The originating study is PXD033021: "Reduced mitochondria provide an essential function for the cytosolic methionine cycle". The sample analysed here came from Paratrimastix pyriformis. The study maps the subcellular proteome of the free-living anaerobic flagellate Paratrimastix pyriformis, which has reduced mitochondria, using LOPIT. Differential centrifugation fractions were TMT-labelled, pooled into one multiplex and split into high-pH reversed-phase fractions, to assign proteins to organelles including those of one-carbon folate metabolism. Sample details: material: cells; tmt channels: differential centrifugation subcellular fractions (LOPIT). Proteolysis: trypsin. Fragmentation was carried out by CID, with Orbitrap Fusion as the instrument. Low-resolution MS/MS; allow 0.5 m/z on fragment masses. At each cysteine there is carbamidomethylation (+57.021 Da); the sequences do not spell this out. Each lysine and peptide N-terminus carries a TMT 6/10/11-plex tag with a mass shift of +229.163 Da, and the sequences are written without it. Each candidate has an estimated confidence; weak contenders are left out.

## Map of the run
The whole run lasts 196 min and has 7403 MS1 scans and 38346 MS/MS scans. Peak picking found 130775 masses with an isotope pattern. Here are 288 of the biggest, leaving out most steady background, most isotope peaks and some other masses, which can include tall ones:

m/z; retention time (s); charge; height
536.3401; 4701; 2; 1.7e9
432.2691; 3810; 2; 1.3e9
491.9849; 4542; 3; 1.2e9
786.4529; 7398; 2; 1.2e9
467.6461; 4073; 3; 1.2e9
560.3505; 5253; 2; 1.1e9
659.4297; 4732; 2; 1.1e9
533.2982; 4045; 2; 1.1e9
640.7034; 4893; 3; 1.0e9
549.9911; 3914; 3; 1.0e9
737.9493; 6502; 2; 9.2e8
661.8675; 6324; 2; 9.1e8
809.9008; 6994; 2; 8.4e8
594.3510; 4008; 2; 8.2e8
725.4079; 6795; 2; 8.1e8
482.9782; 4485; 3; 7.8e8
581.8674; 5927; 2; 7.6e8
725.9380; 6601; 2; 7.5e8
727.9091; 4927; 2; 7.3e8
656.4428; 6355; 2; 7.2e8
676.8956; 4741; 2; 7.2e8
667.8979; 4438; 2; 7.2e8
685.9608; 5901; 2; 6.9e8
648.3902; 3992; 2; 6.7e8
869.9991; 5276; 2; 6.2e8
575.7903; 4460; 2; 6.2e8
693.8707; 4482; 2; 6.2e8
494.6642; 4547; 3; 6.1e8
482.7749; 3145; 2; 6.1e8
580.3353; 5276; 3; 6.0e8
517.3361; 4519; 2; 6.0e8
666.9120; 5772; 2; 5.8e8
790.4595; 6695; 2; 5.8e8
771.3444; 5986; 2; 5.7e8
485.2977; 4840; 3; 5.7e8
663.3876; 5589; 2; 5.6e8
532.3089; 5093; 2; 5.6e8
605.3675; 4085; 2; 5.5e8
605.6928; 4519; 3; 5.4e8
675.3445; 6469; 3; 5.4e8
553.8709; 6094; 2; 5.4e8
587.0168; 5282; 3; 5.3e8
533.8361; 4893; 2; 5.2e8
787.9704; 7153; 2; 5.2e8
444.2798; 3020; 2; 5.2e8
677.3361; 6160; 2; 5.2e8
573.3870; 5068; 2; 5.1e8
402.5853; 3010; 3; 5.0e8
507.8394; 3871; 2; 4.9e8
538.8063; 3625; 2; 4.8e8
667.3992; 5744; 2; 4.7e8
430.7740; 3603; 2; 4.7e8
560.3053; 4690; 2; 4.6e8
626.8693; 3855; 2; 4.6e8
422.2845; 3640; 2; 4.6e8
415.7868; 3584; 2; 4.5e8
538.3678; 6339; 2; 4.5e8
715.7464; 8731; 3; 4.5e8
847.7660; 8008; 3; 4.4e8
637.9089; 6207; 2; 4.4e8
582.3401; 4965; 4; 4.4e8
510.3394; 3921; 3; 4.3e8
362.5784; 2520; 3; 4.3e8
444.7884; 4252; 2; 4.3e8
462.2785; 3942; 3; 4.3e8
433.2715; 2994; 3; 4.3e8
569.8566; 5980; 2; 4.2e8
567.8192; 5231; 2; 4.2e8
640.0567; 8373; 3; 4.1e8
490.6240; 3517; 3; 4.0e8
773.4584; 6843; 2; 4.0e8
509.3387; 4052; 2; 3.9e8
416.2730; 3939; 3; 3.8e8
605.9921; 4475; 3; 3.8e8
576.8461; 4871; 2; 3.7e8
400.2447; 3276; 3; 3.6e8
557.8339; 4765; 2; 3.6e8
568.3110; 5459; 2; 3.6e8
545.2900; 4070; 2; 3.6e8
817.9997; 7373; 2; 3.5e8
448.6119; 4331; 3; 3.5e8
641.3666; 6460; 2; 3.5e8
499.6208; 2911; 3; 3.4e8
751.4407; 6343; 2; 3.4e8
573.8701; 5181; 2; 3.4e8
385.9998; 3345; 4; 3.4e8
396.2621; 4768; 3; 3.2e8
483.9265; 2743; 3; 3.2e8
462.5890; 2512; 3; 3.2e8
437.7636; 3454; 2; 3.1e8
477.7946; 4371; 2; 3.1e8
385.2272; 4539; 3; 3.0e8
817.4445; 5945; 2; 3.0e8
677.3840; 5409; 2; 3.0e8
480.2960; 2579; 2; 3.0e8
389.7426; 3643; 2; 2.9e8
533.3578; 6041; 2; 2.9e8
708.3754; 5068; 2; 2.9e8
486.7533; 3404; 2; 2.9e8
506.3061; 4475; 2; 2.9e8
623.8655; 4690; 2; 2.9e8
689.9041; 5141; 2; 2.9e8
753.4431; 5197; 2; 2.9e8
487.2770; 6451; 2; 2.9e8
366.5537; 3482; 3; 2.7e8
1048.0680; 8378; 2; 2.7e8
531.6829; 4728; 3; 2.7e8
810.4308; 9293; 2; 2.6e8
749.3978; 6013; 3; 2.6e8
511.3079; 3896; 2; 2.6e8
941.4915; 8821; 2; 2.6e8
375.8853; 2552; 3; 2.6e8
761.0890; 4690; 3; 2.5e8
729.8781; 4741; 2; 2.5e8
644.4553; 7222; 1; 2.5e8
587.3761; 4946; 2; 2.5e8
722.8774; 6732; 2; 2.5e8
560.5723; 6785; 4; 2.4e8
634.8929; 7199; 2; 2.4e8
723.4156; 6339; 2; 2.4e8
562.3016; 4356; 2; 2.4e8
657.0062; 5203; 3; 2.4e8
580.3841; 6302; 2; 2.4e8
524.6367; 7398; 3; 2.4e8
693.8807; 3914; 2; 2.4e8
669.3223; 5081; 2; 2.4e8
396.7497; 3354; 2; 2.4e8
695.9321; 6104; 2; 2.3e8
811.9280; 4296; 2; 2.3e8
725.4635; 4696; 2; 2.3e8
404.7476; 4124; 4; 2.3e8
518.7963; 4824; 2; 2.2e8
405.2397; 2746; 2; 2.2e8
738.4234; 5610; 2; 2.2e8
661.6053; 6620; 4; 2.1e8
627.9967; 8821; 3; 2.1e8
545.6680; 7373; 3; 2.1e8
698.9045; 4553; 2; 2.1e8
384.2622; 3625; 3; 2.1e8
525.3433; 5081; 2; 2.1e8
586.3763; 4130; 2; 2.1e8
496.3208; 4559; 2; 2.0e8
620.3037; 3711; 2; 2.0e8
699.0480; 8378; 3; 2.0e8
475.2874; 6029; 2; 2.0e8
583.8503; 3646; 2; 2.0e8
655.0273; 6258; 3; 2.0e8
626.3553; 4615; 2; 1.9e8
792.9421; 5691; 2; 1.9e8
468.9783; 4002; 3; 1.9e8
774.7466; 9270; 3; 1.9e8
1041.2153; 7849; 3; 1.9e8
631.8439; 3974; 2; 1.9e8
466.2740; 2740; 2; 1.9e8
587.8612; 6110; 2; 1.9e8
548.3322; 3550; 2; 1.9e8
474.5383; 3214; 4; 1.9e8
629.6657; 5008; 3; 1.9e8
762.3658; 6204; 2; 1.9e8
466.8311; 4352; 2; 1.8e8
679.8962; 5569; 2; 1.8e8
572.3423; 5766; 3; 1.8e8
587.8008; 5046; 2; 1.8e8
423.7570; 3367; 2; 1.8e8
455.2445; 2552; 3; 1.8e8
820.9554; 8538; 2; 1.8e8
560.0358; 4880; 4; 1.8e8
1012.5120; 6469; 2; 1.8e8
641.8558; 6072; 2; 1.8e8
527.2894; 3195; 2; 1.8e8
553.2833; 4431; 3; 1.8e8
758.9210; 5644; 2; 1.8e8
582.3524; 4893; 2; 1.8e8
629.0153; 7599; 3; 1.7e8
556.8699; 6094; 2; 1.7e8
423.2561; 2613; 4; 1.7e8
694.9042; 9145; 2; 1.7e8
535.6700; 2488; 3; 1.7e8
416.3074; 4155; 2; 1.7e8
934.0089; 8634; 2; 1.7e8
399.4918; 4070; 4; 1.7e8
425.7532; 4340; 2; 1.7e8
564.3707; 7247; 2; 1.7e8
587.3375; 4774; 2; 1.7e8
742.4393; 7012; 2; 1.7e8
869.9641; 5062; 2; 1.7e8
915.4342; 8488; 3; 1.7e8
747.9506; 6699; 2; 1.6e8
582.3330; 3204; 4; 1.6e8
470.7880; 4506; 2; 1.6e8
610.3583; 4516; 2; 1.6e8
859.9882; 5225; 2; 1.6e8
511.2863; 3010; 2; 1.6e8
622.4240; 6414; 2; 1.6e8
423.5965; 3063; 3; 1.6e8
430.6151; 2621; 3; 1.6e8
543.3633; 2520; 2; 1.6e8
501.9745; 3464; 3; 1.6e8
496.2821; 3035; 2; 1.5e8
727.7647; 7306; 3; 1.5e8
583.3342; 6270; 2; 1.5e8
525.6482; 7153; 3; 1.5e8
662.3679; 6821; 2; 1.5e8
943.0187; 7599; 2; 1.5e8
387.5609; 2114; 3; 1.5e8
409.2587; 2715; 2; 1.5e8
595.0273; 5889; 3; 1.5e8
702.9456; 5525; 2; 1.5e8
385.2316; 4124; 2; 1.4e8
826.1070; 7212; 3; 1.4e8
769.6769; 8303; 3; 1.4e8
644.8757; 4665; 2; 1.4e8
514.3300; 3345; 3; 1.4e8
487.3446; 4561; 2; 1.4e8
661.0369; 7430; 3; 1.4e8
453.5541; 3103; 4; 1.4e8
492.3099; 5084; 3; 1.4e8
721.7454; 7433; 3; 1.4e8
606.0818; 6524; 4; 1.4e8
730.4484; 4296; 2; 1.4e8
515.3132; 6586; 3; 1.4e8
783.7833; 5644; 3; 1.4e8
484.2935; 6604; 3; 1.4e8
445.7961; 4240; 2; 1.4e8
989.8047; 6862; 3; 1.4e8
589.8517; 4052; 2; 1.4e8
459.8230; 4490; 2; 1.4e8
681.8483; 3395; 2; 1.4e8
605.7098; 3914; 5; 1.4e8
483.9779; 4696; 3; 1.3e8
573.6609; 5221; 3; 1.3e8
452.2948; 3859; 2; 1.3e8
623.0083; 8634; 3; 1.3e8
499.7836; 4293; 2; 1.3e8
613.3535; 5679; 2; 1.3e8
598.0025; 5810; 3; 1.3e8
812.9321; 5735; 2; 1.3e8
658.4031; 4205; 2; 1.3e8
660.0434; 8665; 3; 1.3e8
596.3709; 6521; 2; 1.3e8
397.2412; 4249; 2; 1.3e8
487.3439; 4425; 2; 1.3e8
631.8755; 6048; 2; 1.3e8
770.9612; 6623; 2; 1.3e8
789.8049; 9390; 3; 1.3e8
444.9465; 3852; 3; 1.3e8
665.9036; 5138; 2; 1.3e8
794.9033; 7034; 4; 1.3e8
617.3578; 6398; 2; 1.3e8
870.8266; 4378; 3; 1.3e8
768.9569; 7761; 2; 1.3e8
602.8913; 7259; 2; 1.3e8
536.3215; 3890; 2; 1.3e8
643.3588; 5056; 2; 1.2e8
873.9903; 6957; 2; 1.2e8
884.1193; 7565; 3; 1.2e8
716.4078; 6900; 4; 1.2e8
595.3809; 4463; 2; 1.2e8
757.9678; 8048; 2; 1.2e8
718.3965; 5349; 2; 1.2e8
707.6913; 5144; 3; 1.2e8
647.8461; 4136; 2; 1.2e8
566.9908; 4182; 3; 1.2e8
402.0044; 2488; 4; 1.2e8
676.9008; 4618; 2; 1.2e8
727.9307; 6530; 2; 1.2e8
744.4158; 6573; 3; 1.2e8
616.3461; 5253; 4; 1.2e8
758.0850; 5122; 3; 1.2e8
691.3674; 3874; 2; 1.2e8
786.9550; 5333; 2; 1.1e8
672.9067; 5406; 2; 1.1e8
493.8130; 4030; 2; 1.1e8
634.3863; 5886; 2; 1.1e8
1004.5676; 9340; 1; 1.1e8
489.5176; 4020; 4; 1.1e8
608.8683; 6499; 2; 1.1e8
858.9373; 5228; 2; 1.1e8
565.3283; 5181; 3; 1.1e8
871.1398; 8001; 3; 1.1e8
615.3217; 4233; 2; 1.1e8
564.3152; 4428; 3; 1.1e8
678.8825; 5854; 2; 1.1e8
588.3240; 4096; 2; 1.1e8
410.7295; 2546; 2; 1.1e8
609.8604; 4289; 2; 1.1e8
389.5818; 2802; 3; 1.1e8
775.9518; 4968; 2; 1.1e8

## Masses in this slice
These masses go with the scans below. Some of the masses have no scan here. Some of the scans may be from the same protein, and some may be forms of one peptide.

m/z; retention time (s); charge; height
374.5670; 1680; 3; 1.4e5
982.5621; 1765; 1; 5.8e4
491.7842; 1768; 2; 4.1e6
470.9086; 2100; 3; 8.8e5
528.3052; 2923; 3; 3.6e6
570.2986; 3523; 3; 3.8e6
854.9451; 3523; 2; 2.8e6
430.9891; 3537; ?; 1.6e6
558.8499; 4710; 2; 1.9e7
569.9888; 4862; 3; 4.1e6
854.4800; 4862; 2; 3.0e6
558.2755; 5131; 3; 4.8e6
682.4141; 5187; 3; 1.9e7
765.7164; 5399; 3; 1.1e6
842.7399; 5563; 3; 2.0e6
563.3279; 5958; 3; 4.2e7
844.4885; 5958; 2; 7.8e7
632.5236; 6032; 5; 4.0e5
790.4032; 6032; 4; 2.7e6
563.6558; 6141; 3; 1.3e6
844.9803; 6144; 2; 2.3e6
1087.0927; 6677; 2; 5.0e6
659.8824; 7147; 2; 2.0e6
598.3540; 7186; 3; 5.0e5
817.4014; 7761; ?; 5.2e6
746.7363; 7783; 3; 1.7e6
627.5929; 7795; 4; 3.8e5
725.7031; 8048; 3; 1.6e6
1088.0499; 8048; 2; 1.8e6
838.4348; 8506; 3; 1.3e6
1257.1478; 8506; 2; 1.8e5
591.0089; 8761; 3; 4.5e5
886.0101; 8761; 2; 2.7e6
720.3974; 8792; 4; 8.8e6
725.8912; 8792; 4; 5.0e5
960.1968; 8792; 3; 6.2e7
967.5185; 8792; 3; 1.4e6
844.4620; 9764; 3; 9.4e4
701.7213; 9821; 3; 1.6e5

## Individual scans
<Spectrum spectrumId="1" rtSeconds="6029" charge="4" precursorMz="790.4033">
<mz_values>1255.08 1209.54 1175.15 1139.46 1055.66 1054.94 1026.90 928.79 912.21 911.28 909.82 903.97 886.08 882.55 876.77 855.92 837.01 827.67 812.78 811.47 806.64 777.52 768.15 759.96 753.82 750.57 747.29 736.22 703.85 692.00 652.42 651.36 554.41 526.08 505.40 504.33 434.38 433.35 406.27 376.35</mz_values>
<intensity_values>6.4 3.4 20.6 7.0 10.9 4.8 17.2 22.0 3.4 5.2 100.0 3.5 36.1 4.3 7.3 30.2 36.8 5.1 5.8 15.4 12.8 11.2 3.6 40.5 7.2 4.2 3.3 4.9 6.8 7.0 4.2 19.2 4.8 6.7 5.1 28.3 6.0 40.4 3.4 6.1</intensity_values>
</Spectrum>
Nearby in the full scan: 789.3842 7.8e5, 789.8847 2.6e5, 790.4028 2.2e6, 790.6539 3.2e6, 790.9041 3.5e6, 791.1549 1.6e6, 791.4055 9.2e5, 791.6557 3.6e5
Peak identities:
- y1, 376.35
- y2, 433.35
- y3, 504.33
- y4, 651.36
- y5, 811.47
- y5 2+, 406.27
- y6, 882.55
- b9 2+, 692.00
- b16 2+, 1026.90
- b17 2+, 1054.94
- b19 3+, 759.96
- b21 2+, 1255.08
- b21 3+, 837.01
- b22 3+, 886.08
- b23 3+, 909.82
- b24 3+, 928.79
- b20-H2O 3+, 777.52
- y2 isotope, 434.38
- y3 isotope, 505.40
- y4 isotope, 652.42
Match: NHFIDWPSRPTPGSTEGPAACFAGK 99%
Protein: NADPH-dependent oxidoreductase (PAPYR_896, A0ABQ8UXJ1)

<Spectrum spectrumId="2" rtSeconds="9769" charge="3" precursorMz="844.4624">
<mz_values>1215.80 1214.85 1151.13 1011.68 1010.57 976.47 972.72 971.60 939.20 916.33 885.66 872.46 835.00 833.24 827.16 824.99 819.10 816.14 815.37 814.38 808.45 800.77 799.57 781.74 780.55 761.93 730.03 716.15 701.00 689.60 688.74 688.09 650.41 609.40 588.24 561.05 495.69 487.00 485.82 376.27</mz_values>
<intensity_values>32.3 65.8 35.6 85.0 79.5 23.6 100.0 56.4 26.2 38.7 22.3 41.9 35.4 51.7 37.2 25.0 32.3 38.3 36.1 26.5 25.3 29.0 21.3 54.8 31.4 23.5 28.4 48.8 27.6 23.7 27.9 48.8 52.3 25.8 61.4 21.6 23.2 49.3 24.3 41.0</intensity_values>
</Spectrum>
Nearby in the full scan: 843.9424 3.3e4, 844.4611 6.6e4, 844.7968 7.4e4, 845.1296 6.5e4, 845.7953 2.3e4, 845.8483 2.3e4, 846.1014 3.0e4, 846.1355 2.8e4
Peak identities:
- y5, 588.24
- y7, 814.38
- y9, 1010.57
- y11, 1214.85
- y13 2+, 701.00
- b5, 815.37
- b6, 872.46
- b7, 971.60
- b11 2+, 688.09
- b15 2+, 916.33
- b16 2+, 972.72
- b10-H2O 2+, 650.41
- b13-H2O 2+, 800.77
- y11 isotope, 1215.80
Match: ICNVVGVCSVGFPVLIDQLGR 90%
Protein: Aurora kinase (PAPYR_2020, A0ABQ8USN2)

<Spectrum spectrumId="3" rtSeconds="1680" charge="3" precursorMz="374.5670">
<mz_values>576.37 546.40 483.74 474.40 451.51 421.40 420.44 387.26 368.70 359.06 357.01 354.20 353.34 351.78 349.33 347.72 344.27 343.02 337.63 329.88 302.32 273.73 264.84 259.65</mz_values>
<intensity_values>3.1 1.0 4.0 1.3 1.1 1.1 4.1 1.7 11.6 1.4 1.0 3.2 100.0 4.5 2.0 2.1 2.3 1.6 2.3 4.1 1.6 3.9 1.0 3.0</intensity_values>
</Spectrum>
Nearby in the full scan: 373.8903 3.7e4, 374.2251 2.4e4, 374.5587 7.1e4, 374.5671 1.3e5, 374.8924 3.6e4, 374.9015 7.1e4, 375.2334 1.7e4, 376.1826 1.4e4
Peak identities: none made
Match: none found

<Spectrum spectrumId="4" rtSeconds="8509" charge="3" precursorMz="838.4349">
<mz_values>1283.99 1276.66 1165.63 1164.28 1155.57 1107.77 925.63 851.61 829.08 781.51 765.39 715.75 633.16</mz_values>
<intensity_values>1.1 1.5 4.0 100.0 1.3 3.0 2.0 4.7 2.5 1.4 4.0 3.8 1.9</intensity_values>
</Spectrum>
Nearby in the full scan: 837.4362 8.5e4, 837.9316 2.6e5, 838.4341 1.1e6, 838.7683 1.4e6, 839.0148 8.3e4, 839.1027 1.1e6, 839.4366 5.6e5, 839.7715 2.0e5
Peak identities:
- y8, 765.39
- y16 2+, 851.61
- b6, 925.63
- b19 2+, 1164.28
Match: LNQLNLPLYDGDYEAAHGLPA 90%
Protein: NADPH-dependent oxidoreductase (PAPYR_896, A0ABQ8UXJ1)

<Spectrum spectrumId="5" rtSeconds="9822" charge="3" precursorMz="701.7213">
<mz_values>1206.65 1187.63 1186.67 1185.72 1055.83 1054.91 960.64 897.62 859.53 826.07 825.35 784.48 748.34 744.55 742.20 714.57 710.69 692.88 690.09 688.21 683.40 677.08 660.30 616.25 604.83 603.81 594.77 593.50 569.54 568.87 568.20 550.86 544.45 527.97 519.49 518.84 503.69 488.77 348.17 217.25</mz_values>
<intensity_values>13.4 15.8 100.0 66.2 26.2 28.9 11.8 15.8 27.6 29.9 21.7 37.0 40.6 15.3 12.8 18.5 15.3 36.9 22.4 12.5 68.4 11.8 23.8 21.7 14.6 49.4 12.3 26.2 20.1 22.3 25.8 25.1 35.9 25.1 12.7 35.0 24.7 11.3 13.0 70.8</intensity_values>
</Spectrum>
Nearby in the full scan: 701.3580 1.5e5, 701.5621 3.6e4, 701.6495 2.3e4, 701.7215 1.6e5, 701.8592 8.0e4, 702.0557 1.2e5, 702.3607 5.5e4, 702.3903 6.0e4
Peak identities:
- y6, 683.40
- y7, 784.48
- y8, 897.62
- b3, 616.25
- b5, 859.53
- b8, 1206.65
- b8 2+, 603.81
- b9 2+, 660.30
- b10 2+, 710.69
- b8-H2O 2+, 594.77
- y13 2+ or b4, 744.55
Match: CILQDFEALTPNLLAR 90%
Protein: RNA cytidine acetyltransferase (PAPYR_794, A0ABQ8UW18)

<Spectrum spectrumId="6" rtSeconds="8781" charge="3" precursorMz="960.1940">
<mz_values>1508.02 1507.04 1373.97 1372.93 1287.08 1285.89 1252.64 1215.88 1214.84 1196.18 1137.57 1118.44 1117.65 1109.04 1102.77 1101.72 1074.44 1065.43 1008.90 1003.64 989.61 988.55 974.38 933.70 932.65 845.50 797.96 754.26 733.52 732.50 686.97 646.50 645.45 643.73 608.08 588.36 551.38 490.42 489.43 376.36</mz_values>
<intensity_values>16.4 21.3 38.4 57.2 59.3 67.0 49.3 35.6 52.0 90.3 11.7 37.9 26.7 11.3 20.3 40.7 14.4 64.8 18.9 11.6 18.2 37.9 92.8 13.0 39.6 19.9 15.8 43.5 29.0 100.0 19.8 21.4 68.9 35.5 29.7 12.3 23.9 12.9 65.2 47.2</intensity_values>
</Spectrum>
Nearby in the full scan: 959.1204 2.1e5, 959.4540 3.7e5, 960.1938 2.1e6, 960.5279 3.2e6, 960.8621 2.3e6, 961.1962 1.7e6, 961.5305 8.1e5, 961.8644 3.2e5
Peak identities:
- y1, 376.36
- y2, 489.43
- y3, 588.36
- y4, 645.45
- y5, 732.50
- y6, 845.50
- y7, 932.65
- y8, 1003.64
- y12, 1507.04
- y12 2+, 754.26
- b7, 988.55
- b8, 1101.72
- b8 2+, 551.38
- b9, 1214.84
- b9 2+, 608.08
- b10, 1285.89
- b11, 1372.93
- b11 2+, 686.97
- b16 2+, 974.38
- b18 2+, 1074.44
- b22 2+, 1252.64
- b17-H2O 2+, 1008.90
- b18-H2O 2+, 1065.43
- b19-H2O 2+ or b19-NH3 2+, 1109.04
- y9 or b19 2+, 1117.65
- y2 isotope, 490.42
- y4 isotope, 646.50
- y5 isotope, 733.52
- y7 isotope, 933.70
- b7 isotope, 989.61
- b8 isotope, 1102.77
- b9 isotope, 1215.88
- b10 isotope, 1287.08
- b11 isotope, 1373.97
- y12 isotope, 1508.02
Match: LAECDGILIASPEYNASISGVLK 99%
Protein: NADPH-dependent oxidoreductase (PAPYR_896, A0ABQ8UXJ1)

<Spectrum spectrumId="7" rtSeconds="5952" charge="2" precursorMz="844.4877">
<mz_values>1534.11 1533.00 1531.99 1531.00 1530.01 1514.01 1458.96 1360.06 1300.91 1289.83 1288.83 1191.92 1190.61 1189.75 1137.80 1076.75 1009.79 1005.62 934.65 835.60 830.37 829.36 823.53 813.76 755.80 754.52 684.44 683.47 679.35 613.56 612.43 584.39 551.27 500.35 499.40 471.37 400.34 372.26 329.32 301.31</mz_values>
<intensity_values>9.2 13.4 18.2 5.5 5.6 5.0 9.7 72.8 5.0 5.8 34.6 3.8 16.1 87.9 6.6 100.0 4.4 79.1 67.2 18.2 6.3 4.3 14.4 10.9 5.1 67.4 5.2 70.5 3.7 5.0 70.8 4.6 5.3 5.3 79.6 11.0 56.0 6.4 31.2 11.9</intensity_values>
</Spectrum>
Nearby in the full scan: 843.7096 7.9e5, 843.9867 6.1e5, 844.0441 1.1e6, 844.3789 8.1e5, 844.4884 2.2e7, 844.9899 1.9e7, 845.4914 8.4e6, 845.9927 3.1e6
Peak identities:
- y5, 551.27
- y6, 679.35
- y9, 934.65
- y10, 1005.62
- y11, 1076.75
- y12, 1189.75
- y13, 1288.83
- y14, 1360.06
- b1, 329.32
- b2, 400.34
- b3, 499.40
- b4, 612.43
- b5, 683.47
- b6, 754.52
- b9, 1009.79
- b10, 1137.80
- b11, 1300.91
- b14, 1514.01
- y8-NH3, 830.37
- b7-H2O, 823.53
- a1, 301.31
- a2, 372.26
- a3, 471.37
- a4, 584.39
- parent-H2O 2+, 835.60
- b3 isotope, 500.35
- b4 isotope, 613.56
- b5 isotope, 684.44
- y12 isotope, 1190.61
- y13 isotope, 1289.83
Match: VAVLAASPAQYGGVR 99%
Protein: NADPH-dependent oxidoreductase (PAPYR_896, A0ABQ8UXJ1)

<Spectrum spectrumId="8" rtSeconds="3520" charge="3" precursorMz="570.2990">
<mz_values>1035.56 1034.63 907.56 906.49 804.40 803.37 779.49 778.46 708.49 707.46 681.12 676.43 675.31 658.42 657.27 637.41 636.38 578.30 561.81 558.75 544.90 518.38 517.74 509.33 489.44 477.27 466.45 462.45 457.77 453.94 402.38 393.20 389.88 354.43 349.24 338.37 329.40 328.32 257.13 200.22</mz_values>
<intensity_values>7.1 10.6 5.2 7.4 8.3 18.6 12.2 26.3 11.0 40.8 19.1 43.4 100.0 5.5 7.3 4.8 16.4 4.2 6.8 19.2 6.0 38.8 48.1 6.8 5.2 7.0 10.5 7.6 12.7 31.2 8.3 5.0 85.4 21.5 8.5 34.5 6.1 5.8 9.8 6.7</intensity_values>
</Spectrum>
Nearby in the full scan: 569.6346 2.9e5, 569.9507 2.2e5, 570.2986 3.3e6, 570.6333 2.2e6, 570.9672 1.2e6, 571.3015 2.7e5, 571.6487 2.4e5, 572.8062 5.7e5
Peak identities:
- y3, 349.24
- y5, 477.27
- y6, 578.30
- y7, 675.31
- y7 2+, 338.37
- y8, 803.37
- y8 2+, 402.38
- y9 2+, 466.45
- b3, 489.44
- b4, 636.38
- b5, 707.46
- b5 2+, 354.43
- b6, 778.46
- b6 2+, 389.88
- b7, 906.49
- b7 2+, 453.94
- b8, 1034.63
- b8 2+, 517.74
- b12 2+, 681.12
- y7-H2O, 657.27
- y7-H2O 2+, 329.40
- y8-H2O 2+, 393.20
- y7 isotope, 676.43
- b5 isotope, 708.49
- b6 isotope, 779.49
- y8 isotope, 804.40
- b7 isotope, 907.56
- b8 isotope, 1035.56
Match: TSAFAAQQPTGASSR 99%
Protein: Sec1-like protein (PAPYR_4710, A0ABQ8UJK4)

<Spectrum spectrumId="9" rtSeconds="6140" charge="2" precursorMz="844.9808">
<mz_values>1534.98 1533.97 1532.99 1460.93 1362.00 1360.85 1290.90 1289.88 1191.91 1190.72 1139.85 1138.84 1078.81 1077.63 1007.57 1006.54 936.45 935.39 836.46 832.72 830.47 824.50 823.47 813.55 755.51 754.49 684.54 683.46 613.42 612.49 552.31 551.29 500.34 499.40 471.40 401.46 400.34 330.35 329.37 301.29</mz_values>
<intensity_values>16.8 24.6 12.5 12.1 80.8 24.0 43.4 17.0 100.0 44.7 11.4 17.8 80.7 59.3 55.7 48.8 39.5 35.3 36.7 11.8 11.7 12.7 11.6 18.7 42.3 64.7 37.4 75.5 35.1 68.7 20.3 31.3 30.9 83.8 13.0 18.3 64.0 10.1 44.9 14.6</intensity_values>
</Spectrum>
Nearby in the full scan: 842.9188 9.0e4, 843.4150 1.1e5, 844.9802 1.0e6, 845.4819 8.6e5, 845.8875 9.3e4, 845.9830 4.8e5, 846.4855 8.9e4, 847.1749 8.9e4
Compared with scan 7, this peptide measures about 0.99 Da heavier. The peaks in common include that scan's b1, b2, b3, b4, b5, b6 and y5.
Peak identities:
- y5, 551.29
- y9, 935.39
- y10, 1006.54
- y11, 1077.63
- y12, 1190.72
- y13, 1289.88
- y14, 1360.85
- b1, 329.37
- b2, 400.34
- b3, 499.40
- b4, 612.49
- b5, 683.46
- b6, 754.49
- b10, 1138.84
- y8-H2O, 830.47
- b7-H2O, 823.47
- a1, 301.29
- a3, 471.40
- a7, 813.55
- parent-H2O 2+, 836.46
- b2 isotope, 401.46
- b3 isotope, 500.34
- b4 isotope, 613.42
- b5 isotope, 684.54
- b10 isotope, 1139.85
Match: VAVLAASPAQ(deam)YGGVR 95%
Protein: NADPH-dependent oxidoreductase (PAPYR_896, A0ABQ8UXJ1)

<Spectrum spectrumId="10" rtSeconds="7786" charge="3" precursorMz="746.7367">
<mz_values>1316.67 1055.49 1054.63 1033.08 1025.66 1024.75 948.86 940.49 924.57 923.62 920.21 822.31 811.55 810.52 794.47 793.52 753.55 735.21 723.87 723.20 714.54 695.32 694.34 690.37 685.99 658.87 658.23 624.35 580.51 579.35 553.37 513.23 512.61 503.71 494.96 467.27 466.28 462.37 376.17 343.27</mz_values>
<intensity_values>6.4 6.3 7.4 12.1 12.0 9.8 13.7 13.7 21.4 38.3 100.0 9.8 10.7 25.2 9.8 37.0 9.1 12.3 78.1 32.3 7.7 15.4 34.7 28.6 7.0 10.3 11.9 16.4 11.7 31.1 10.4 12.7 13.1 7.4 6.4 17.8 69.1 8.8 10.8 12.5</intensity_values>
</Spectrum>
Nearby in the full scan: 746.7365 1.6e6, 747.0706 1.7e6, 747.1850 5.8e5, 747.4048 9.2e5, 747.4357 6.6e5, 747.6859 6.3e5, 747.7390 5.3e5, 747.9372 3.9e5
Peak identities:
- y4, 466.28
- y5, 579.35
- y6, 694.34
- y7, 793.52
- y8, 940.49
- y9, 1054.63
- y11 2+, 658.23
- y17 2+, 948.86
- b1, 343.27
- b3, 553.37
- b4, 624.35
- b5, 753.55
- b6, 810.52
- b7, 923.62
- b8, 1024.75
- b11 2+, 723.87
- b11-H2O 2+, 714.54
- y4 isotope, 467.27
- y5 isotope, 580.51
- y6 isotope, 695.32
- y7 isotope, 794.47
- b6 isotope, 811.55
- b7 isotope, 924.57
Match: IPLAEGITCNFVDLPGHR 99%
Protein: Translation elongation factor 1-alpha (PAPYR_2091, A0ABQ8UT54)

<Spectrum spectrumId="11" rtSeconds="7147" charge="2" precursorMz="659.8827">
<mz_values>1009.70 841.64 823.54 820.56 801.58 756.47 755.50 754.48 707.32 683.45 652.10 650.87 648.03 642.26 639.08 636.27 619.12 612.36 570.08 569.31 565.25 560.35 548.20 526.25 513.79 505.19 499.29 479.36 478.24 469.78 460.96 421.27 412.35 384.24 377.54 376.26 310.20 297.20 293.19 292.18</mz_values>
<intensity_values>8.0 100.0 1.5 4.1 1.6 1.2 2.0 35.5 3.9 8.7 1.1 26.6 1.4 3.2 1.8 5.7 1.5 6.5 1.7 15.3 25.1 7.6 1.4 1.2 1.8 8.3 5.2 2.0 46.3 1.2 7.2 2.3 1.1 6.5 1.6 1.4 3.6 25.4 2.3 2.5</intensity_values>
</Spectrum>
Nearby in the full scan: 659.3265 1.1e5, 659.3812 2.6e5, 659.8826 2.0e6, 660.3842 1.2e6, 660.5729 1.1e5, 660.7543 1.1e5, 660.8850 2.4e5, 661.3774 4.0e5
Compared with scan 7, the neutral mass is about 369.21 Da lighter. Shared peaks include scan 7's b3, b4, b5, b6 and b9. Shifted by that mass: that scan's y6 to 310.20 (y2 here), y9 to 565.25 (y5 here), y10 to 636.27 (y6 here), y11 to 707.32 (y7 here), y12 to 820.56 (y8 here).
Peak identities:
- y2, 310.20
- y4, 478.24
- y5, 565.25
- y6, 636.27
- y7, 707.32
- y8, 820.56
- b3, 499.29
- b4, 612.36
- b5, 683.45
- b6, 754.48
- b7, 841.64
- b9, 1009.70
- y2-H2O, 292.18
- b7-H2O, 823.54
- parent-H2O 2+, 650.87
- y4 isotope, 479.36
- b6 isotope, 755.50
Match: VAVLAASPAQY 99%
Protein: NADPH-dependent oxidoreductase (PAPYR_896, A0ABQ8UXJ1)

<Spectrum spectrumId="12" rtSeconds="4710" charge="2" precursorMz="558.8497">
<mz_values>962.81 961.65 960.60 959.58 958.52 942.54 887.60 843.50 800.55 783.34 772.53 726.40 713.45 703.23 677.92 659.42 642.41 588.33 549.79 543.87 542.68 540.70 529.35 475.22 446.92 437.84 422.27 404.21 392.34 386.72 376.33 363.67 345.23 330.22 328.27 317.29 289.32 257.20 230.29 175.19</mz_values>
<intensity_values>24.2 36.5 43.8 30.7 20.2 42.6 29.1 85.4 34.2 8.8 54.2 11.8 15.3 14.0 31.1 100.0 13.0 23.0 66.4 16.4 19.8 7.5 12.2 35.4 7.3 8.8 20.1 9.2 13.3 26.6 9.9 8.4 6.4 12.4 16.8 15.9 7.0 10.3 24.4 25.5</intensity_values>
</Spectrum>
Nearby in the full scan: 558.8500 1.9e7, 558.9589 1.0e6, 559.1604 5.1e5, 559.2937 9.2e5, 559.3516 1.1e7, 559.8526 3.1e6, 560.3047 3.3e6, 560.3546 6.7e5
Peak identities:
- y1, 175.19
- y3, 345.23
- y5, 529.35
- y6, 642.41
- y7, 713.45
- y8, 800.55
- b1, 317.29
- b2, 404.21
- b3, 475.22
- b4, 588.33
- b5, 659.42
- b6, 772.53
- b7, 843.50
- b8, 942.54
- y2-NH3, 257.20
- y3-NH3, 328.27
- a1, 289.32
- a2, 376.33
- parent-H2O 2+, 549.79
Match: SSALAIAVR 99%
Protein: NADPH-dependent oxidoreductase (PAPYR_896, A0ABQ8UXJ1)

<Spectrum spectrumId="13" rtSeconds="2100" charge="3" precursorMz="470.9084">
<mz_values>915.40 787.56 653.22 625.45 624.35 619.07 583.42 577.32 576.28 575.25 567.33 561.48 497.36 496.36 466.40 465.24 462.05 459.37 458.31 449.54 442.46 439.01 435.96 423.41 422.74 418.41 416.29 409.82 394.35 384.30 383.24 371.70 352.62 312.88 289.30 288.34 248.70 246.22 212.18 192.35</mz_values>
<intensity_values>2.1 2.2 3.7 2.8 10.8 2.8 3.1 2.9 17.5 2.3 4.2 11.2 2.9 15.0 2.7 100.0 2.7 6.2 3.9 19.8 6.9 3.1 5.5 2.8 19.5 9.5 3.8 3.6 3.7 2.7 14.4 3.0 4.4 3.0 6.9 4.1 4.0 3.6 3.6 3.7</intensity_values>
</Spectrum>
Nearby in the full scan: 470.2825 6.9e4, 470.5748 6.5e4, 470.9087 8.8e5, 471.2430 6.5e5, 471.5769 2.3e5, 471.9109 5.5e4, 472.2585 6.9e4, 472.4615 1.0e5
Peak identities:
- y2, 246.22
- y3, 383.24
- y4, 496.36
- y4 2+, 248.70
- y5, 567.33
- y6, 624.35
- y6 2+, 312.88
- y8 2+, 418.41
- b2, 416.29
- b3, 576.28
- b5 2+, 394.35
- b6 2+, 422.74
- b7, 915.40
- b7 2+, 458.31
- b9 2+, 583.42
- b10 2+, 619.07
- b7-H2O 2+, 449.54
- parent-H2O 3+, 465.24
- y3 isotope, 384.30
- y4 isotope, 497.36
- b3 isotope, 577.32
- y6 isotope, 625.45
Match: GECPNGAIHAR 99%
Protein: NADPH-dependent oxidoreductase (PAPYR_896, A0ABQ8UXJ1)

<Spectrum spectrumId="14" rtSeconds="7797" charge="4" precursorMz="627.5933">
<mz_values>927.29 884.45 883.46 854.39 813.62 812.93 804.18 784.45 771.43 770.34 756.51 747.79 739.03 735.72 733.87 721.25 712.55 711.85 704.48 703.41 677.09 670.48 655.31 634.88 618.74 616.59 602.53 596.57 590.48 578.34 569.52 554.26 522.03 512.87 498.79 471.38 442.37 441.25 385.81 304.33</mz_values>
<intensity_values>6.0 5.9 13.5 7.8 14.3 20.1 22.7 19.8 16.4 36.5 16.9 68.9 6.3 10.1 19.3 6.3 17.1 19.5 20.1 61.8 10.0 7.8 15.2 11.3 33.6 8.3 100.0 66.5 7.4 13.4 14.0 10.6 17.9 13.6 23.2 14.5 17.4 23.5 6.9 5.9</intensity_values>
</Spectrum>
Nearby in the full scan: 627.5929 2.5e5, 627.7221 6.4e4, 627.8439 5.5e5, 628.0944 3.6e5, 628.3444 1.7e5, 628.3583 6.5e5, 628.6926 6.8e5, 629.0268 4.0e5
Peak identities:
- y2, 304.33
- y3, 441.25
- y4, 554.26
- y5, 655.31
- y6, 770.34
- y6 2+, 385.81
- y7, 883.46
- y8 2+, 498.79
- y12 2+, 677.09
- y13 2+, 733.87
- y14 2+, 784.45
- y16 3+, 602.53
- b4, 703.41
- b6 2+, 471.38
- b7 2+, 522.03
- b8 2+, 578.34
- b10 2+, 670.48
- b12 2+, 756.51
- b13 2+, 812.93
- b15 2+, 927.29
- b18 3+, 735.72
- b4 isotope, 704.48
- y6 isotope, 771.43
- y7 isotope, 884.45
Match: QVMDTHTLIATALLDTIHER 99%
Protein: Sec1-like protein (PAPYR_4710, A0ABQ8UJK4)

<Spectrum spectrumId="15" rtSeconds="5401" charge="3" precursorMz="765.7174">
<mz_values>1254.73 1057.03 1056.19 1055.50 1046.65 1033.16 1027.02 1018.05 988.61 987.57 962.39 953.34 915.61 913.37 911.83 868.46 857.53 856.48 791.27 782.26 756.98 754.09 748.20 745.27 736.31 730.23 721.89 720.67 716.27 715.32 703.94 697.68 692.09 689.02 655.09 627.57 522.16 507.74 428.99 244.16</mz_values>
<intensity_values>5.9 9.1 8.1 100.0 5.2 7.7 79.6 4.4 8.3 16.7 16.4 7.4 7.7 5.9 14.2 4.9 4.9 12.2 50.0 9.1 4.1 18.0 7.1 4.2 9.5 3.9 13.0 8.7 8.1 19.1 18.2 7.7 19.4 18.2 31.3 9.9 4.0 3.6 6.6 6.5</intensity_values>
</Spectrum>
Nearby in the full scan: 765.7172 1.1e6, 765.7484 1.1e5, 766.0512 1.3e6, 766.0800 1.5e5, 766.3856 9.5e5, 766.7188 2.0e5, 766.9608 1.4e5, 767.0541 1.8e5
Peak identities:
- y3, 244.16
- y8, 715.32
- y10, 913.37
- y13 2+, 627.57
- y14 2+, 720.67
- b5, 856.48
- b5 2+, 428.99
- b9 2+, 692.09
- b11 2+, 791.27
- b14 2+, 911.83
- b15 2+, 962.39
- b17 2+, 1055.50
- b17 3+, 703.94
- b18 3+, 736.31
- b11-H2O 2+ or b11-NH3 2+, 782.26
- y8 isotope, 716.27
- b5 isotope, 857.53
Match: NHFIDWPSRPTPGSTEGPA 90%
Protein: NADPH-dependent oxidoreductase (PAPYR_896, A0ABQ8UXJ1)

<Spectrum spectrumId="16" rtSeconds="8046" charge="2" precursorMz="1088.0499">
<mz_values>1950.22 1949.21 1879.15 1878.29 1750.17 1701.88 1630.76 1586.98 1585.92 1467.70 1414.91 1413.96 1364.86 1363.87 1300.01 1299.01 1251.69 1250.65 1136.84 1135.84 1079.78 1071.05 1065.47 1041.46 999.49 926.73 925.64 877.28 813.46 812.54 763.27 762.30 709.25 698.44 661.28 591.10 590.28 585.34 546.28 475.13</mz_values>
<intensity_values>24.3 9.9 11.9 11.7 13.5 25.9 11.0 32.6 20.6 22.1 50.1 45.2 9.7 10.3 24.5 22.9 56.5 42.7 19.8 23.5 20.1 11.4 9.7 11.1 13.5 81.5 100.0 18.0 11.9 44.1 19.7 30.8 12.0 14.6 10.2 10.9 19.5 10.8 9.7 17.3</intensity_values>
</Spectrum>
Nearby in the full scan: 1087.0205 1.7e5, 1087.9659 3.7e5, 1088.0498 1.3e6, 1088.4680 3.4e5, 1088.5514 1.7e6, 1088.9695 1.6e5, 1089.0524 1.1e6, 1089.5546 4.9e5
Peak identities:
- y5, 590.28
- y7, 762.30
- y8, 877.28
- y11, 1250.65
- y12, 1363.87
- b3, 585.34
- b4, 698.44
- b5, 812.54
- b6, 925.64
- b8, 1135.84
- b9, 1299.01
- b10, 1413.96
- b12, 1585.92
- b15, 1949.21
- y15-NH3, 1701.88
- y7 isotope, 763.27
- b5 isotope, 813.46
- b8 isotope, 1136.84
- y12 isotope, 1364.86
- b10 isotope, 1414.91
Match: LNQLNLPLYDGDYEAAH 99%
Protein: NADPH-dependent oxidoreductase (PAPYR_896, A0ABQ8UXJ1)

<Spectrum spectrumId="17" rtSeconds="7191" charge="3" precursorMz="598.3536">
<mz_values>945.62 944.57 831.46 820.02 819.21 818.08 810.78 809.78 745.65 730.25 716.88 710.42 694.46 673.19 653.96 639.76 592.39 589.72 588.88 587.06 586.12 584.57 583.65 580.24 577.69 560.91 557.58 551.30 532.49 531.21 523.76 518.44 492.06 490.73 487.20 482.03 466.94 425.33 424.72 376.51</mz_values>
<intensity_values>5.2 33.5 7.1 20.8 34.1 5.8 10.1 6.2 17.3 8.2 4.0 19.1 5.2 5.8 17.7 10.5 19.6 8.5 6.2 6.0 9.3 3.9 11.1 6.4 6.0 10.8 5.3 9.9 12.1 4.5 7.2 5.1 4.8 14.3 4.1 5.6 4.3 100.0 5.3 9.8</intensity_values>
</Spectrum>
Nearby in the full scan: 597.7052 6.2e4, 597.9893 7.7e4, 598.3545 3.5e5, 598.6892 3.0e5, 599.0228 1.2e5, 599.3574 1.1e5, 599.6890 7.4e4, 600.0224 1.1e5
Peak identities:
- y4, 487.20
- y5, 673.19
- y6, 730.25
- y8, 944.57
- b3 2+, 425.33
- b5 2+, 532.49
- b6 2+, 560.91
- b7 2+, 653.96
- b8 2+, 710.42
- parent-H2O 3+, 592.39
Match: KFDITGWLAQR 99%
Protein: Translation elongation factor 1-alpha (PAPYR_2091, A0ABQ8UT54)

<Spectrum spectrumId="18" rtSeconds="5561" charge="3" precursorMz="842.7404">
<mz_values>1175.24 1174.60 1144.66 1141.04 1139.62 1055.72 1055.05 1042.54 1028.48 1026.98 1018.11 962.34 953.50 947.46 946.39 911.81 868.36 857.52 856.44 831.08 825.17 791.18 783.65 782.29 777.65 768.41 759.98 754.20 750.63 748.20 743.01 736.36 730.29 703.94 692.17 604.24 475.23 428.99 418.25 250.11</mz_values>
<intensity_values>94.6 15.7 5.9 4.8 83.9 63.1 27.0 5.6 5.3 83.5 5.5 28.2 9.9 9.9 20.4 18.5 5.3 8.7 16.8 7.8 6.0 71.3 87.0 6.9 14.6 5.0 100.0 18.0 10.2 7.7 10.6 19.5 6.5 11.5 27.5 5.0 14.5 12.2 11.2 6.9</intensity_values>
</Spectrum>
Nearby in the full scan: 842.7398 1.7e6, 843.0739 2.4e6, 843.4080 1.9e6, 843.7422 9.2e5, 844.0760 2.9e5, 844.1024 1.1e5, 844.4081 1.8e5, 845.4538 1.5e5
Compared with scan 15, this peptide measures about 231.07 Da heavier. Recurring here: that scan's b5 2+, b9 2+, b11 2+, b14 2+, b15 2+, b17 2+, b17 3+ and b18 3+. Shifted by that mass, divided by the ion's charge: that scan's y3 to 475.23 (y5 here), y8 to 946.39 (y10 here), y10 to 1144.66 (y12 here), y13 2+ to 743.01 (y15 2+ here).
Peak identities:
- y2, 250.11
- y4, 418.25
- y5, 475.23
- y6, 604.24
- y10, 946.39
- y12, 1144.66
- y15 2+, 743.01
- b5, 856.44
- b5 2+, 428.99
- b6, 1042.54
- b7, 1139.62
- b9 2+, 692.17
- b11 2+, 791.18
- b14 2+, 911.81
- b15 2+, 962.34
- b16 2+, 1026.98
- b17 2+, 1055.05
- b17 3+, 703.94
- b18 3+, 736.36
- b19 3+, 759.98
- b20 2+, 1174.60
- b20 3+, 783.65
- b5 isotope, 857.52
- y10 isotope, 947.46
Match: NHFIDWPSRPTPGSTEGPAAC 99%
Protein: NADPH-dependent oxidoreductase (PAPYR_896, A0ABQ8UXJ1)

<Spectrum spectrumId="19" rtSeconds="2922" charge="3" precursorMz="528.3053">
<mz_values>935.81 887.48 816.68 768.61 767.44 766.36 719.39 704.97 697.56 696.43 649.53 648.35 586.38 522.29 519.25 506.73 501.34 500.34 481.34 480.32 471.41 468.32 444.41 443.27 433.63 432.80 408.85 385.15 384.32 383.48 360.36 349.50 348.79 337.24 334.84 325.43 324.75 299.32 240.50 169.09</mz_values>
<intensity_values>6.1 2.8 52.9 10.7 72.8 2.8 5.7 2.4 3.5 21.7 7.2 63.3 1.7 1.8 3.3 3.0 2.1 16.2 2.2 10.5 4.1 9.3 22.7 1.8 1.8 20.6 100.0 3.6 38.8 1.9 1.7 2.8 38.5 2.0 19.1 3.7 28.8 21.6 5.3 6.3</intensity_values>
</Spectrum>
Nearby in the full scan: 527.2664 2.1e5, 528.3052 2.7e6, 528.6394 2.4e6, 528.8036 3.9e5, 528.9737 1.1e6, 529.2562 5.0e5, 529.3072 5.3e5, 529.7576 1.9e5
Peak identities:
- y4, 480.32
- y6, 648.35
- y6 2+, 324.75
- y7, 719.39
- y8 2+, 408.85
- y9, 887.48
- y9 2+, 444.41
- b3, 443.27
- b4, 500.34
- b5 2+, 299.32
- b6, 696.43
- b6 2+, 348.79
- b7, 767.44
- b7 2+, 384.32
- b8 2+, 432.80
- b9 2+, 468.32
- b14 2+, 704.97
- y4 isotope, 481.34
- b4 isotope, 501.34
- y6 isotope, 649.53
- b6 isotope, 697.56
- b7 isotope, 768.61
Match: AAAGPVAPAPAPAHR 99%
Protein: Translation elongation factor 1-alpha (PAPYR_2091, A0ABQ8UT54)

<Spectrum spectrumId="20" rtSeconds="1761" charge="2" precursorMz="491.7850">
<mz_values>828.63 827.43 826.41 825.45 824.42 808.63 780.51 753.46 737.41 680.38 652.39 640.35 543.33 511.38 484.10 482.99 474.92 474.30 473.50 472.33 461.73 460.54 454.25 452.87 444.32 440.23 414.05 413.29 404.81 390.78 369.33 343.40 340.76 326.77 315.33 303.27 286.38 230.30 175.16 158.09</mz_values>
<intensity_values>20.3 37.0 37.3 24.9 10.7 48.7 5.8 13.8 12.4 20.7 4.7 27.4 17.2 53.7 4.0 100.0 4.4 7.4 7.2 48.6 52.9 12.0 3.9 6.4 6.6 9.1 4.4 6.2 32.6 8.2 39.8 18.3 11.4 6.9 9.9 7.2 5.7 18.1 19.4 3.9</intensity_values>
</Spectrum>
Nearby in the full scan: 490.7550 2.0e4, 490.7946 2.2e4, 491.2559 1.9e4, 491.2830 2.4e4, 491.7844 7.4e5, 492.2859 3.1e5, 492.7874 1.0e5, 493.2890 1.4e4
Peak identities:
- y1, 175.16
- y3, 303.27
- y4, 440.23
- y5, 511.38
- y6, 640.35
- b1, 343.40
- b2, 472.33
- b3, 543.33
- b4, 680.38
- b4 2+, 340.76
- b5, 737.41
- b5 2+, 369.33
- b6, 808.63
- b6 2+, 404.81
- y1-NH3, 158.09
- b2-H2O, 454.25
- a1, 315.33
- a2, 444.32
- a4, 652.39
- a6, 780.51
- parent-H2O 2+, 482.99
- b2 isotope, 473.50
Match: LEAHGAR 99%
Protein: NADPH-dependent oxidoreductase (PAPYR_896, A0ABQ8UXJ1)

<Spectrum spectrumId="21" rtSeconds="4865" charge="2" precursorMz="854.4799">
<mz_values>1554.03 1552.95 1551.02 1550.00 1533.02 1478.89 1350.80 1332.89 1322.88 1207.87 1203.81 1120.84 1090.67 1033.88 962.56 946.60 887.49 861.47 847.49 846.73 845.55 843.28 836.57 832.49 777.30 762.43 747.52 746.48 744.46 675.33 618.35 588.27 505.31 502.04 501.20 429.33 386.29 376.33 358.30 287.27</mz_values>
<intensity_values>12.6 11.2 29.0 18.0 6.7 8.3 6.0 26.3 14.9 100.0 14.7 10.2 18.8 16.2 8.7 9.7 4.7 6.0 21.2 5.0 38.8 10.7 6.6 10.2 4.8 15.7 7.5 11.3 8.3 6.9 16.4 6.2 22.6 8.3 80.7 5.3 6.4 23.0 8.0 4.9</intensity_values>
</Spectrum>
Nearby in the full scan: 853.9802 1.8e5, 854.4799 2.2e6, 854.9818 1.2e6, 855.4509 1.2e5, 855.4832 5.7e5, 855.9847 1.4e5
Peak identities:
- y1, 376.33
- y2, 505.31
- y3, 618.35
- y4, 746.48
- y5, 847.49
- y6, 946.60
- y7, 1033.88
- y8, 1120.84
- y9, 1207.87
- y10, 1322.88
- b1, 287.27
- b2, 386.29
- b3, 501.20
- b4, 588.27
- b5, 675.33
- b6, 762.43
- b7, 861.47
- b8, 962.56
- b9, 1090.67
- b10, 1203.81
- b11, 1332.89
- b6-H2O, 744.46
- parent-H2O 2+, 845.55
- b3 isotope, 502.04
Match: GVDSSSVTQIEK 99%
Protein: Sec1-like protein (PAPYR_4710, A0ABQ8UJK4)

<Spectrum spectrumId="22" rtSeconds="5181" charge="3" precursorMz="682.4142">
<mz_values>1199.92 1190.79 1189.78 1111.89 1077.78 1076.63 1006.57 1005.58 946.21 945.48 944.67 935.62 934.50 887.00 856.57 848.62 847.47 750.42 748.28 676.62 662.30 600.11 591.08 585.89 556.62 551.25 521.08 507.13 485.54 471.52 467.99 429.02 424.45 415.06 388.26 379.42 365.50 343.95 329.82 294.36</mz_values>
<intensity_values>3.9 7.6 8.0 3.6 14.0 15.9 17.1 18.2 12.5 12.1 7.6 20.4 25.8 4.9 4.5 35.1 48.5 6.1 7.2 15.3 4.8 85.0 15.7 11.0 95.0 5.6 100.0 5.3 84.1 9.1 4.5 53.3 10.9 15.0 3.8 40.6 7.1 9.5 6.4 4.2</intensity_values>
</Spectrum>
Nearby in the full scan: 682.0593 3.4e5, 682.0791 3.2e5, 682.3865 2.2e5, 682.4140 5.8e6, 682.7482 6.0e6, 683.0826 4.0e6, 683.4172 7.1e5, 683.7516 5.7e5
Compared with scan 7, the neutral mass is about 357.26 Da heavier. The peaks in common include that scan's y5, y9, y10, y11 and y12. Moved by the same mass: scan 7's b3 to 856.57 (b4 here), b6 to 1111.89 (b7 here).
Peak identities:
- y4, 388.26
- y5, 551.25
- y7, 750.42
- y8, 847.47
- y8 2+, 424.45
- y9, 934.50
- y9 2+, 467.99
- y10, 1005.58
- y11, 1076.63
- y12, 1189.78
- b1 2+, 294.36
- b2 2+, 343.95
- b3 2+, 379.42
- b4, 856.57
- b4 2+, 429.02
- b5 2+, 485.54
- b6 2+, 521.08
- b7, 1111.89
- b7 2+, 556.62
- b8 2+, 600.11
- b11 2+, 748.28
- y6-NH3, 662.30
- b8-H2O 2+, 591.08
- parent-H2O 3+, 676.62
- y12 isotope, 1190.79
Match: KVAVLAASPAQYGGVR 99%
Protein: NADPH-dependent oxidoreductase (PAPYR_896, A0ABQ8UXJ1)

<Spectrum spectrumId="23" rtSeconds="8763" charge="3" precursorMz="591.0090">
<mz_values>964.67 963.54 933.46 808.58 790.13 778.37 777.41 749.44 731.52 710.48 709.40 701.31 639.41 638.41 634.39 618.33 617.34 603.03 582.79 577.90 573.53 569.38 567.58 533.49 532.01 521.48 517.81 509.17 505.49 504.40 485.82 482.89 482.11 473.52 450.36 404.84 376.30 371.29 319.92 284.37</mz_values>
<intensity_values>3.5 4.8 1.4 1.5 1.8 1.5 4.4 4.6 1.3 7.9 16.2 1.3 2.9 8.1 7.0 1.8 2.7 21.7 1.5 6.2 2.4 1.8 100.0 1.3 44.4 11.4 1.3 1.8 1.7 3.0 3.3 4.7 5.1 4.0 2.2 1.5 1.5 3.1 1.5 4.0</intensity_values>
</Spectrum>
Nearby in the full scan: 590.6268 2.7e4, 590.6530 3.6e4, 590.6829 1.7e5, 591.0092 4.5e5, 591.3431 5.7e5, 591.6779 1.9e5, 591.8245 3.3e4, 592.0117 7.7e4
Peak identities:
- y3, 371.29
- y5 2+, 284.37
- y6, 638.41
- y7, 709.40
- b5, 777.41
- b6, 963.54
- b7 2+, 532.01
- b8 2+, 567.58
- b9 2+, 603.03
- a4, 634.39
- y6 isotope, 639.41
- y7 isotope, 710.48
- b5 isotope, 778.37
- b6 isotope, 964.67
Match: LAFTDWVAAPVPVR 90%
Protein: Translation elongation factor 1-alpha (PAPYR_2091, A0ABQ8UT54)

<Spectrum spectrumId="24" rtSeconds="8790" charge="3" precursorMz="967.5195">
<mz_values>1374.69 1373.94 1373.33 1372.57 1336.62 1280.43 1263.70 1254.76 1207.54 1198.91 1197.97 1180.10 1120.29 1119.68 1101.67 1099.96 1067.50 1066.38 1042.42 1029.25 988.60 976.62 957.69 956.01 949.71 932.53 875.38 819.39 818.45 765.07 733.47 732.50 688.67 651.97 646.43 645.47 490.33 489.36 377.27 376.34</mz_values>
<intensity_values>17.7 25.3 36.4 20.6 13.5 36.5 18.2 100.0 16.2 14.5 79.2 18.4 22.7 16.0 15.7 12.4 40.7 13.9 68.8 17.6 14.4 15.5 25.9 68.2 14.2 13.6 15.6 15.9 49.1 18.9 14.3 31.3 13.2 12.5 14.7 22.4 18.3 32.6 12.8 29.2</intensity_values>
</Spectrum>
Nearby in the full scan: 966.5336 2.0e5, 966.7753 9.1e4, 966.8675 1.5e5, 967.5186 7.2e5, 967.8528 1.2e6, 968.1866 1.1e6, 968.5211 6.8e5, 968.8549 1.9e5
Against scan 6, this peptide measures about 21.98 Da heavier. Recurring here: scan 6's b7, b8, y1, y2, y4, y5 and y7. Shifted by that mass, divided by the ion's charge: scan 6's y12 2+ to 765.07.
Peak identities:
- y1, 376.34
- y2, 489.36
- y4, 645.47
- y5, 732.50
- y7, 932.53
- y12 2+, 765.07
- y18 2+, 1042.42
- y19 2+, 1099.96
- y20 2+, 1180.10
- b5, 818.45
- b6, 875.38
- b7, 988.60
- b8, 1101.67
- b15 2+, 949.71
- b19-H2O 2+, 1119.68
- y5 isotope, 733.47
- b5 isotope, 819.39
Match: LAECDGILIASPEYNASISGVLK with a sodium ion in place of a proton (+21.982 Da) (unlocalised) 90%
Protein: NADPH-dependent oxidoreductase (PAPYR_896, A0ABQ8UXJ1)

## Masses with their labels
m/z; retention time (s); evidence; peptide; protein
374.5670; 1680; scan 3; not assigned; -
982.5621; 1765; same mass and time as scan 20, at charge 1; LEAHGAR; NADPH-dependent oxidoreductase (A0ABQ8UXJ1)
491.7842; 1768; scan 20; LEAHGAR; NADPH-dependent oxidoreductase (A0ABQ8UXJ1)
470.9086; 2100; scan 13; GECPNGAIHAR; NADPH-dependent oxidoreductase (A0ABQ8UXJ1)
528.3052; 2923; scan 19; AAAGPVAPAPAPAHR; Translation elongation factor 1-alpha (A0ABQ8UT54)
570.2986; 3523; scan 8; TSAFAAQQPTGASSR; Sec1-like protein (A0ABQ8UJK4)
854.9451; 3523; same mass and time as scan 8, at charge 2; TSAFAAQQPTGASSR; Sec1-like protein (A0ABQ8UJK4)
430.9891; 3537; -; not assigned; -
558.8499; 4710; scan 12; SSALAIAVR; NADPH-dependent oxidoreductase (A0ABQ8UXJ1)
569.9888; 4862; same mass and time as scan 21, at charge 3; GVDSSSVTQIEK; Sec1-like protein (A0ABQ8UJK4)
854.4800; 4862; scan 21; GVDSSSVTQIEK; Sec1-like protein (A0ABQ8UJK4)
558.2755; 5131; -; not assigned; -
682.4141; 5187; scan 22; KVAVLAASPAQYGGVR; NADPH-dependent oxidoreductase (A0ABQ8UXJ1)
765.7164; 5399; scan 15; NHFIDWPSRPTPGSTEGPA; NADPH-dependent oxidoreductase (A0ABQ8UXJ1)
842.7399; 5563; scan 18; NHFIDWPSRPTPGSTEGPAAC; NADPH-dependent oxidoreductase (A0ABQ8UXJ1)
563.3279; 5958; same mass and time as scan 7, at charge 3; VAVLAASPAQYGGVR; NADPH-dependent oxidoreductase (A0ABQ8UXJ1)
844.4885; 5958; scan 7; VAVLAASPAQYGGVR; NADPH-dependent oxidoreductase (A0ABQ8UXJ1)
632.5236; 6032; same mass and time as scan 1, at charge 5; NHFIDWPSRPTPGSTEGPAACFAGK; NADPH-dependent oxidoreductase (A0ABQ8UXJ1)
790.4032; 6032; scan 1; NHFIDWPSRPTPGSTEGPAACFAGK; NADPH-dependent oxidoreductase (A0ABQ8UXJ1)
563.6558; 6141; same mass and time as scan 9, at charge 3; VAVLAASPAQ(deam)YGGVR; NADPH-dependent oxidoreductase (A0ABQ8UXJ1)
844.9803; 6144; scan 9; VAVLAASPAQ(deam)YGGVR; NADPH-dependent oxidoreductase (A0ABQ8UXJ1)
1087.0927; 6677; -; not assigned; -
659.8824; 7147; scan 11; VAVLAASPAQY; NADPH-dependent oxidoreductase (A0ABQ8UXJ1)
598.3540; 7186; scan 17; KFDITGWLAQR; Translation elongation factor 1-alpha (A0ABQ8UT54)
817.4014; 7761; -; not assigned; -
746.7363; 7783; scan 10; IPLAEGITCNFVDLPGHR; Translation elongation factor 1-alpha (A0ABQ8UT54)
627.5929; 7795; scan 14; QVMDTHTLIATALLDTIHER; Sec1-like protein (A0ABQ8UJK4)
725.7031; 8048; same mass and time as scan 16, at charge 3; LNQLNLPLYDGDYEAAH; NADPH-dependent oxidoreductase (A0ABQ8UXJ1)
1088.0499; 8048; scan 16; LNQLNLPLYDGDYEAAH; NADPH-dependent oxidoreductase (A0ABQ8UXJ1)
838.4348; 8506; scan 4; LNQLNLPLYDGDYEAAHGLPA; NADPH-dependent oxidoreductase (A0ABQ8UXJ1)
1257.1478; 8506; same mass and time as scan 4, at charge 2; LNQLNLPLYDGDYEAAHGLPA; NADPH-dependent oxidoreductase (A0ABQ8UXJ1)
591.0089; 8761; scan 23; LAFTDWVAAPVPVR; Translation elongation factor 1-alpha (A0ABQ8UT54)
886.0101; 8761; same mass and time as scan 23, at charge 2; LAFTDWVAAPVPVR; Translation elongation factor 1-alpha (A0ABQ8UT54)
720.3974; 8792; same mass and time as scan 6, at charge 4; LAECDGILIASPEYNASISGVLK; NADPH-dependent oxidoreductase (A0ABQ8UXJ1)
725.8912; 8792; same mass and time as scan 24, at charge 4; LAECDGILIASPEYNASISGVLK + a sodium ion in place of a proton (+21.982 Da) (site open); NADPH-dependent oxidoreductase (A0ABQ8UXJ1)
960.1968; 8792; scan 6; LAECDGILIASPEYNASISGVLK; NADPH-dependent oxidoreductase (A0ABQ8UXJ1)
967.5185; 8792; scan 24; LAECDGILIASPEYNASISGVLK plus a sodium ion in place of a proton (+21.982 Da), site not determined; NADPH-dependent oxidoreductase (A0ABQ8UXJ1)
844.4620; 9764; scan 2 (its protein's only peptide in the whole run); ICNVVGVCSVGFPVLIDQLGR; Aurora kinase (A0ABQ8USN2) (rests on one peptide)
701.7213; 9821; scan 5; CILQDFEALTPNLLAR; RNA cytidine acetyltransferase (A0ABQ8UW18)

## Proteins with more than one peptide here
- Scans 1, 4, 6, 7, 9, 11, 12, 13, 15, 16, 18, 20, 22 and 24: 12 peptides of NADPH-dependent oxidoreductase (PAPYR_896, A0ABQ8UXJ1). These scans cover residues 18-26, 40-60, 69-132 and 170-187 of its 201 residues.
- Scans 8, 14 and 21: 3 peptides of Sec1-like protein (PAPYR_4710, A0ABQ8UJK4). These scans cover residues 602-613, 914-933 and 1072-1086 of its 1206 residues.
- Scans 10, 17, 19 and 23: 4 peptides of Translation elongation factor 1-alpha (PAPYR_2091, A0ABQ8UT54). These scans cover residues 124-141, 370-380, 502-515 and 649-663 of its 829 residues.